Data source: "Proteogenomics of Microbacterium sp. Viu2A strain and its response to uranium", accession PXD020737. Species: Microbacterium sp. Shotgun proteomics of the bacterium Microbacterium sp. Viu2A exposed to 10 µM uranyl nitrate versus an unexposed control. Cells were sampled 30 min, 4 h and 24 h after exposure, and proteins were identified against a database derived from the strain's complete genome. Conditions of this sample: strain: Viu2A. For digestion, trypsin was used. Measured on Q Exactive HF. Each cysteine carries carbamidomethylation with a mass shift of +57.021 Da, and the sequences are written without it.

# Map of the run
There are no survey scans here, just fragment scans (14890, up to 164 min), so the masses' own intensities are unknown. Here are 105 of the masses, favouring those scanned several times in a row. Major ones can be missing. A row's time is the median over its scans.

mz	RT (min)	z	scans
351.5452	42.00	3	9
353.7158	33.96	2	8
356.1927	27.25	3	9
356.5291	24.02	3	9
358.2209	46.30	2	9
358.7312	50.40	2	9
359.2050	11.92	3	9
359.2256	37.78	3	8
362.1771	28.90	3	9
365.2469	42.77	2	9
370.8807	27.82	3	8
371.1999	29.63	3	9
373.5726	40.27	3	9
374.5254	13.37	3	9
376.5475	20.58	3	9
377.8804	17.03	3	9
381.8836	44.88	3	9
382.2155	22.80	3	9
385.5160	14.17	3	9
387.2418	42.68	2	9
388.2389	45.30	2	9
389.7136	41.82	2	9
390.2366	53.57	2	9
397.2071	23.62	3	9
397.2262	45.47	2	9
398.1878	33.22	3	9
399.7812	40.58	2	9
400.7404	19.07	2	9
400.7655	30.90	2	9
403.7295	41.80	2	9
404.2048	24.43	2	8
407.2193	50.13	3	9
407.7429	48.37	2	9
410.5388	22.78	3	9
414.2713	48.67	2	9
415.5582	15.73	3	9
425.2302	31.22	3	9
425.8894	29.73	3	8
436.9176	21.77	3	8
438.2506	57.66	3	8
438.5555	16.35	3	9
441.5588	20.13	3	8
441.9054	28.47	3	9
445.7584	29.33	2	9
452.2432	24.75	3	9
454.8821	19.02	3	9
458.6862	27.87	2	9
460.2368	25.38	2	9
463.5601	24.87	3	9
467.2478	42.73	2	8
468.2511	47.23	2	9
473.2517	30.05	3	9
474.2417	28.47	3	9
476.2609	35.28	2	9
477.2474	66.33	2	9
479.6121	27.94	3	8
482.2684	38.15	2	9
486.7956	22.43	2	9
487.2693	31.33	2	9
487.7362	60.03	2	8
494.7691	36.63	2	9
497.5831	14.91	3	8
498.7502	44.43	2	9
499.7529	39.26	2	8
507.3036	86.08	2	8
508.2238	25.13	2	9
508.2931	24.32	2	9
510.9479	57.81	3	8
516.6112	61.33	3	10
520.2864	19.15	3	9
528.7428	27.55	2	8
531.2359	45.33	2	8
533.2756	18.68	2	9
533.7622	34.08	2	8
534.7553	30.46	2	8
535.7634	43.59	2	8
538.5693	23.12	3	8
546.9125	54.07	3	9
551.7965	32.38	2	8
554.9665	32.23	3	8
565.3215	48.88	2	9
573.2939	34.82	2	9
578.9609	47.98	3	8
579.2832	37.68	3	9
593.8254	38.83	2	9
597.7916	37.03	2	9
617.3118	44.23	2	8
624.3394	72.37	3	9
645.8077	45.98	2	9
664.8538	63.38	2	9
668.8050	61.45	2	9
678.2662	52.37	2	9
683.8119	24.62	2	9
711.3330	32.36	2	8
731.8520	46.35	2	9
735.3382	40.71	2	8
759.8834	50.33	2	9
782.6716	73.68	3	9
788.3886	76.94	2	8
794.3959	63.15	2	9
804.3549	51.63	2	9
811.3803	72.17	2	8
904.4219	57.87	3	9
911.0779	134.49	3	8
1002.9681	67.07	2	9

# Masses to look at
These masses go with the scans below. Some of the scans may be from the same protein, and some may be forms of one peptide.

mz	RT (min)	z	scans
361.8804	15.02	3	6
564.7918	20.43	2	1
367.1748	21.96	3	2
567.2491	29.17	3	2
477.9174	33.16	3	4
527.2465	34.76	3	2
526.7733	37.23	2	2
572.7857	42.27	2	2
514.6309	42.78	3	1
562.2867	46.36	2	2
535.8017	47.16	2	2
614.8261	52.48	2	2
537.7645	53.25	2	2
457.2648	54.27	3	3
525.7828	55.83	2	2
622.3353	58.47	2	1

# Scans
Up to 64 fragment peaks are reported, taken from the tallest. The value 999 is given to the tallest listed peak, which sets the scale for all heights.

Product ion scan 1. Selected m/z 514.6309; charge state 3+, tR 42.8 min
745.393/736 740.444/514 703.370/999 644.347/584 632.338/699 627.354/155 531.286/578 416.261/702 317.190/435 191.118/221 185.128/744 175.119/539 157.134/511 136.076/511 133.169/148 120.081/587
Interpreted peaks: 175.119 y1, 317.190 y3, 416.261 y4, 531.286 y5, 632.338 y6, 703.370 y7, 627.354 b6, 740.444 b7, 120.081 b3-H2O 2+
Best candidate: AGKRDVLVATDVAAR (prob. 99%)
From: RNA helicase (F6W70_05590, A0AAD3X5I7, Microbacterium maritypicum)

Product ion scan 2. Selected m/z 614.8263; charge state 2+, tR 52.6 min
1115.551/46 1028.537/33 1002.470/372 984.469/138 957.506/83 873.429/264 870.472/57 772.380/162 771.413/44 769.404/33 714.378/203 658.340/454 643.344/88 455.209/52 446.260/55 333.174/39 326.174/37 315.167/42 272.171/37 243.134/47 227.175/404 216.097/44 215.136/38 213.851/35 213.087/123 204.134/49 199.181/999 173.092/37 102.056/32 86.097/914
Interpreted peaks: 204.134 y2, 333.174 y3, 446.260 y4, 658.340 y6, 772.380 y7, 873.429 y8, 1002.470 y9, 1115.551 y10, 227.175 b2, 315.167 y3-H2O, 984.469 y9-H2O, 199.181 a2, 213.087 internal PD, 216.097 internal TN, 243.134 internal IE, 455.209 internal PDLE, 86.097 immonium L/I, 102.056 immonium E
Best candidate: LIETNPDLEGK (prob. 99%)
From: Sugar ABC transporter substrate-binding protein (F6W70_13475, A0AAD3ZYE5, Microbacterium maritypicum)

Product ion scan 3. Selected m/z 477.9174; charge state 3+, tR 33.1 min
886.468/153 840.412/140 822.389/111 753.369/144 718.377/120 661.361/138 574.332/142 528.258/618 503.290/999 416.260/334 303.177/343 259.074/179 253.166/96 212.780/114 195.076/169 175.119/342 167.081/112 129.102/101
Interpreted peaks: 175.119 y1, 303.177 y2, 416.260 y3, 503.290 y4, 574.332 y5, 661.361 y6, 718.377 y7, 886.468 y9, 259.074 b2-H2O, 528.258 b4-H2O, 753.369 b7-H2O, 840.412 b8-H2O
Best candidate: EM[Oxidation]LRPAGSASLQR (prob. 99%)
From: Acyl-CoA dehydrogenase family protein (PWF71_15120, A0AAJ6AML4, Microbacterium maritypicum)

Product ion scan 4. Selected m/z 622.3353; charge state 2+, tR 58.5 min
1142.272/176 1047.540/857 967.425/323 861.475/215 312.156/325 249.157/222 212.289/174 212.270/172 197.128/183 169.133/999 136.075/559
Interpreted peaks: 1047.540 y10, 197.128 b2, 312.156 b3, 169.133 a2
Best candidate: VPDKSGNSLAQK (prob. 60%)
From: DUF499 domain-containing protein (NMQ05_13060, A0ACD4B316, Microbacterium maritypicum), if the peptide is right

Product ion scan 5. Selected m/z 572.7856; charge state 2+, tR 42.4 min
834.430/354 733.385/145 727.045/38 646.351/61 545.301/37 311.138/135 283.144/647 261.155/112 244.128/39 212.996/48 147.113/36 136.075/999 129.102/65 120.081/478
Interpreted peaks: 147.113 y1, 261.155 y2, 545.301 y5, 646.351 y6, 733.385 y7, 834.430 y8, 311.138 b2, 129.102 y1-H2O, 244.128 y2-NH3, 283.144 a2, 120.081 immonium F, 136.075 immonium Y
Best candidate: YFTSTGNLNK (prob. 99%)
From: ABC transporter substrate-binding protein (MLI01_30340, A0A4Y4BBE4, Microbacterium maritypicum)

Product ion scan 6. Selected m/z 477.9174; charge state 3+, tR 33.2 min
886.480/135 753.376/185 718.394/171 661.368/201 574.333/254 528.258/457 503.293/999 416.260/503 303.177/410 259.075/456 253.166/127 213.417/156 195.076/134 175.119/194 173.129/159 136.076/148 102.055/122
The same precursor as scan 3 and at about the same time. The peaks in common include that scan's y1, y2, y3, y4, y5, y6 and y9.
Interpreted peaks: 175.119 y1, 303.177 y2, 416.260 y3, 503.293 y4, 574.333 y5, 661.368 y6, 718.394 y7, 886.480 y9, 259.075 b2-H2O, 528.258 b4-H2O, 753.376 b7-H2O, 102.055 a1
Best candidate: EM[Oxidation]LRPAGSASLQR (prob. 99%)
From: Acyl-CoA dehydrogenase family protein (PWF71_15120, A0AAJ6AML4, Microbacterium maritypicum)

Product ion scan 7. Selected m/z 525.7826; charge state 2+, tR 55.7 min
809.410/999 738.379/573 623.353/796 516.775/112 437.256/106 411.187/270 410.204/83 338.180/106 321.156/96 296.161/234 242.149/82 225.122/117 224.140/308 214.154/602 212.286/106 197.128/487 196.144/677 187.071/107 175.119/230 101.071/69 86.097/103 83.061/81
Interpreted peaks: 175.119 y1, 338.180 y2, 437.256 y3, 623.353 y5, 738.379 y6, 809.410 y7, 242.149 b2, 321.156 y2-NH3, 224.140 b2-H2O, 225.122 b2-NH3, 296.161 b3-NH3, 410.204 b4-H2O, 411.187 b4-NH3, 101.071 a1, 214.154 a2, 516.775 precursor-H2O 2+, 187.071 internal AD, 86.097 immonium L/I
Best candidate: QLADVSVYR (prob. 99%)
From: Alanine--tRNA ligase (alaS, A0A4Y4BA70, Microbacterium maritypicum)

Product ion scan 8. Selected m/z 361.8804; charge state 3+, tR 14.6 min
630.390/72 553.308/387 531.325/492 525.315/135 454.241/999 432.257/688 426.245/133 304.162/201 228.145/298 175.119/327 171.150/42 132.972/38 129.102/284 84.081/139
Interpreted peaks: 175.119 y1, 304.162 y2, 432.257 y3, 531.325 y4, 630.390 y5, 228.145 b2, 454.241 b4, 553.308 b5, 426.245 a4, 525.315 a5, 84.081 immonium K-NH3
Best candidate: RAPEVVKER (prob. 99%)
From: SPOR domain-containing protein (NMQ05_08305, A0ACD4BAZ1, Microbacterium maritypicum)

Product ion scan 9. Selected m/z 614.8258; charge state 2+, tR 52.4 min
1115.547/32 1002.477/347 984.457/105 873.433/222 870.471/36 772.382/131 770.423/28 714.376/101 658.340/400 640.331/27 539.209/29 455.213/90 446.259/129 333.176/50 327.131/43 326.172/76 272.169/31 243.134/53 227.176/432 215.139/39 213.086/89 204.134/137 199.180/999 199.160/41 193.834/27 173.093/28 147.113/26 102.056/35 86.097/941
Same precursor as scan 2 and at about the same time. Recurring here: that scan's y2, y3, y4, y6, y7, y8, y9 and y10.
Interpreted peaks: 147.113 y1, 204.134 y2, 333.176 y3, 446.259 y4, 658.340 y6, 772.382 y7, 873.433 y8, 1002.477 y9, 1115.547 y10, 227.176 b2, 640.331 y6-H2O, 984.457 y9-H2O, 199.180 a2, 213.086 internal PD, 215.139 internal IE-CO, 243.134 internal IE, 326.172 internal PDL, 327.131 internal NPD, 455.213 internal PDLE, 86.097 immonium L/I, 102.056 immonium E
Best candidate: LIETNPDLEGK (prob. 99%)
From: Sugar ABC transporter substrate-binding protein (F6W70_13475, A0AAD3ZYE5, Microbacterium maritypicum)

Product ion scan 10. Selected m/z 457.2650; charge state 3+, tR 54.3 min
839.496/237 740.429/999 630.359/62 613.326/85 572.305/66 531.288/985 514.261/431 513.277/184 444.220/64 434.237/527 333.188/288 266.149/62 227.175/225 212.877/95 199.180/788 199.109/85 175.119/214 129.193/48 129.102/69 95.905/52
Interpreted peaks: 175.119 y1, 333.188 y3, 434.237 y4, 531.288 y5, 266.149 y5 2+, 630.359 y6, 572.305 y10 2+, 227.175 b2, 740.429 b6, 839.496 b7, 513.277 y5-H2O, 514.261 y5-NH3, 613.326 y6-NH3, 199.180 a2, 199.109 internal PT
Best candidate: LILREDVPTTGR (prob. 99%)
From: Cell division ATP-binding protein FtsE (ftsE, A0A4Y4B7T2, Microbacterium maritypicum)

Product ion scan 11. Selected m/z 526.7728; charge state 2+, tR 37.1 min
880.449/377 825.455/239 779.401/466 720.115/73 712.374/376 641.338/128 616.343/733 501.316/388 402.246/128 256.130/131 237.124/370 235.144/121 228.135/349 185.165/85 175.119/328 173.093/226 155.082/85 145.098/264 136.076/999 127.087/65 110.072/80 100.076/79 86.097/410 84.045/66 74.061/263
Interpreted peaks: 175.119 y1, 402.246 y3, 501.316 y4, 616.343 y5, 779.401 y6, 880.449 y7, 173.093 b2, 155.082 b2-H2O, 256.130 b3-H2O, 145.098 a2, 228.135 internal VQ, 74.061 immonium T, 84.045 immonium Q-NH3, 136.076 immonium Y
Best candidate: ATTYDVVQR (prob. 99%)
From: Imidazole glycerol phosphate synthase subunit HisF (hisF, A0ACD4BB62, Microbacterium maritypicum)

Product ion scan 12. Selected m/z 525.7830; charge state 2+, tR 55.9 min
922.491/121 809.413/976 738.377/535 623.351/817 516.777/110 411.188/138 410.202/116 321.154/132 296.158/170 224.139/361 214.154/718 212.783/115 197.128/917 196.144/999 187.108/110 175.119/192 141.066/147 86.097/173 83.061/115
Same precursor as scan 7 and at about the same time. Recurring here: scan 7's y1, y5, y6 and y7.
Interpreted peaks: 175.119 y1, 623.351 y5, 738.377 y6, 809.413 y7, 922.491 y8, 321.154 y2-NH3, 224.139 b2-H2O, 296.158 b3-NH3, 410.202 b4-H2O, 411.188 b4-NH3, 214.154 a2, 516.777 precursor-H2O 2+, 187.108 internal VS, 86.097 immonium L/I
Best candidate: QLADVSVYR (prob. 99%)
From: Alanine--tRNA ligase (alaS, A0A4Y4BA70, Microbacterium maritypicum)

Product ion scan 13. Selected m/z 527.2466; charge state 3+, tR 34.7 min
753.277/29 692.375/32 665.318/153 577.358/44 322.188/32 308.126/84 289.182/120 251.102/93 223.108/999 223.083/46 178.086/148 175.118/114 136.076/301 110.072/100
Interpreted peaks: 175.118 y1, 322.188 y2, 577.358 y4, 289.182 y4 2+, 692.375 y5, 665.318 y11 2+, 251.102 b2, 308.126 b3, 223.108 a2, 110.072 immonium H, 136.076 immonium Y
Best candidate: SYGAQHEDDVRFR (prob. 99%)
From: Alanine--tRNA ligase (alaS, A0A4Y4BA70, Microbacterium maritypicum)

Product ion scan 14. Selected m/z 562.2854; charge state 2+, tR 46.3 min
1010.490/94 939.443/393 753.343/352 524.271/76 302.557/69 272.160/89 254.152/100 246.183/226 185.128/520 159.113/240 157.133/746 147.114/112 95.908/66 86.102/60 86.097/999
Interpreted peaks: 147.114 y1, 246.183 y2, 524.271 y4, 753.343 y6, 939.443 y8, 1010.490 y9, 185.128 b2, 272.160 b3, 254.152 b3-H2O, 157.133 a2, 86.097 immonium L/I
Best candidate: LASVNDYDVK (prob. 99%)
From: Cupin domain-containing protein (F6W70_13995, A0AAD3X262, Microbacterium maritypicum)

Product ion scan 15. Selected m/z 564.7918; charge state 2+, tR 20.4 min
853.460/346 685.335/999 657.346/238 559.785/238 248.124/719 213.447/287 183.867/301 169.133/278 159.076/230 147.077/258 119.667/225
Interpreted peaks: 147.077 y2, 248.124 y3, 685.335 b9, 657.346 a9, 159.076 internal TG
Best candidate: RGGSGAGAAPVTGA (prob. 60%)
From: RNA helicase (F6W70_05590, A0AAD3X5I7, Microbacterium maritypicum), if the peptide is right

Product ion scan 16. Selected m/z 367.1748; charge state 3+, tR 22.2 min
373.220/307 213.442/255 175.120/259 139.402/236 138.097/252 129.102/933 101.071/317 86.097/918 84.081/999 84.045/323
Interpreted peaks: 175.120 y1, 373.220 y3, 84.045 immonium Q-NH3, 101.071 immonium Q
Best candidate: M[Oxidation]GWHAQPTR (prob. 90%)
From: Acyl-CoA dehydrogenase family protein (PWF71_15120, A0AAJ6AML4, Microbacterium maritypicum)

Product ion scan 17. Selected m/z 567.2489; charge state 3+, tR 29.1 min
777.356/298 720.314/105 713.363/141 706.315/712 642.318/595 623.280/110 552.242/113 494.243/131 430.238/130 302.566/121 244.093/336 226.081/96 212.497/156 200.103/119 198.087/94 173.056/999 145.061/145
Interpreted peaks: 494.243 y4, 706.315 y6, 777.356 y7, 173.056 b2, 244.093 b3, 430.238 y4-CH4SO, 642.318 y6-CH4SO, 713.363 y7-CH4SO, 720.314 y13-NH3 2+, 226.081 b3-H2O, 145.061 a2, 200.103 internal AQ
Best candidate: DGAQAVDEHAPDATM[Oxidation]R (prob. 90%)
From: Acyl-CoA dehydrogenase family protein (PWF71_15120, A0AAJ6AML4, Microbacterium maritypicum)

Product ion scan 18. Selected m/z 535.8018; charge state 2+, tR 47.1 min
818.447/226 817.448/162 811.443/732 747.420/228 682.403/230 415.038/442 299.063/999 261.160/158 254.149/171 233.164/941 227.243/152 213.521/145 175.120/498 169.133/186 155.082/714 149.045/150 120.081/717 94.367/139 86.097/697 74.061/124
Interpreted peaks: 175.120 y1, 817.448 y8, 155.082 b2, 254.149 b3, 74.061 immonium T, 86.097 immonium L/I
Best candidate: GPVASGLTNVR (prob. 90%)
From: Uncharacterized protein (MLI01_08310, A0A4Y4B2U8, Microbacterium maritypicum)

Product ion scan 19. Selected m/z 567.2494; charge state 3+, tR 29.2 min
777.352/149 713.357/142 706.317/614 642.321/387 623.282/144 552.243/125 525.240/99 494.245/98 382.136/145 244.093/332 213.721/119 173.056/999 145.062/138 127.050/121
Same precursor as scan 17 and at about the same time. The peaks in common include that scan's b2, b3, y4, y6 and y7.
Interpreted peaks: 494.245 y4, 706.317 y6, 777.352 y7, 173.056 b2, 244.093 b3, 642.321 y6-CH4SO, 713.357 y7-CH4SO, 525.240 b6-NH3, 145.062 a2, 382.136 internal DEH
Best candidate: DGAQAVDEHAPDATM[Oxidation]R (prob. 90%)
From: Acyl-CoA dehydrogenase family protein (PWF71_15120, A0AAJ6AML4, Microbacterium maritypicum)

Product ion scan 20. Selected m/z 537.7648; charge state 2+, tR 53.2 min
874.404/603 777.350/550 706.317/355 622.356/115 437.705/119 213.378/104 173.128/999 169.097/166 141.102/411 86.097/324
Interpreted peaks: 706.317 y5, 777.350 y6, 874.404 y7, 437.705 y7 2+, 173.128 a2, 141.102 internal PA-CO, 169.097 internal PA, 86.097 immonium L/I
Best candidate: SIPAEESWR (prob. 90%)
From: DUF1990 domain-containing protein (MLI01_09270, A0A4Y4B5R6, Microbacterium maritypicum)

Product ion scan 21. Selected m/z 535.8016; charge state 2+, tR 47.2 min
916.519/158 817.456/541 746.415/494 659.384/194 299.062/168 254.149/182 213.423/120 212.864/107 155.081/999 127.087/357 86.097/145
The same precursor as scan 18 and at about the same time. Shared peaks include scan 18's b2, b3 and y8.
Interpreted peaks: 659.384 y6, 746.415 y7, 817.456 y8, 916.519 y9, 155.081 b2, 254.149 b3, 127.087 a2, 86.097 immonium L/I
Best candidate: GPVASGLTNVR (prob. 90%)
From: Uncharacterized protein (MLI01_08310, A0A4Y4B2U8, Microbacterium maritypicum)

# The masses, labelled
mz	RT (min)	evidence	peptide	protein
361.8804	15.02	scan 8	RAPEVVKER	SPOR domain-containing protein (A0ACD4BAZ1)
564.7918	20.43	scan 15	RGGSGAGAAPVTGA (uncertain)	RNA helicase (A0AAD3X5I7), if the peptide is right
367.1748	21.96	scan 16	M[Oxidation]GWHAQPTR	Acyl-CoA dehydrogenase family protein (A0AAJ6AML4)
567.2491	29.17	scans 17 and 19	DGAQAVDEHAPDATM[Oxidation]R	Acyl-CoA dehydrogenase family protein (A0AAJ6AML4)
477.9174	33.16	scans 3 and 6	EM[Oxidation]LRPAGSASLQR	Acyl-CoA dehydrogenase family protein (A0AAJ6AML4)
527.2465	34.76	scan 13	SYGAQHEDDVRFR	alaS
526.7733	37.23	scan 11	ATTYDVVQR	hisF
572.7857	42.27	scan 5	YFTSTGNLNK	ABC transporter substrate-binding protein (A0A4Y4BBE4)
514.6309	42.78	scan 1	AGKRDVLVATDVAAR	RNA helicase (A0AAD3X5I7)
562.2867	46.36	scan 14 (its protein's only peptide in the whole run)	LASVNDYDVK	Cupin domain-containing protein (A0AAD3X262) (rests on one peptide)
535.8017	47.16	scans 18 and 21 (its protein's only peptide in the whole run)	GPVASGLTNVR	Uncharacterized protein (A0A4Y4B2U8) (rests on one peptide)
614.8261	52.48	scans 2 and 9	LIETNPDLEGK	Sugar ABC transporter substrate-binding protein (A0AAD3ZYE5)
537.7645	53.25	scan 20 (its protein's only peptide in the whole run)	SIPAEESWR	DUF1990 domain-containing protein (A0A4Y4B5R6) (rests on one peptide)
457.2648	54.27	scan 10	LILREDVPTTGR	ftsE
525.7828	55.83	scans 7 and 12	QLADVSVYR	alaS
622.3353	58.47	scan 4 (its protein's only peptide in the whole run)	VPDKSGNSLAQK (uncertain)	DUF499 domain-containing protein (A0ACD4B316), if the peptide is right (rests on one peptide)

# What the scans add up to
- Scans 3, 6, 16, 17 and 19: 3 peptides of Acyl-CoA dehydrogenase family protein (PWF71_15120, A0AAJ6AML4, Microbacterium maritypicum). These scans cover residues 204-212, 303-318 and 379-391 of its 401 residues.
- Scans 7, 12 and 13: 2 peptides of Alanine--tRNA ligase (alaS, A0A4Y4BA70, Microbacterium maritypicum). These scans cover residues 267-279 and 446-454 of its 886 residues.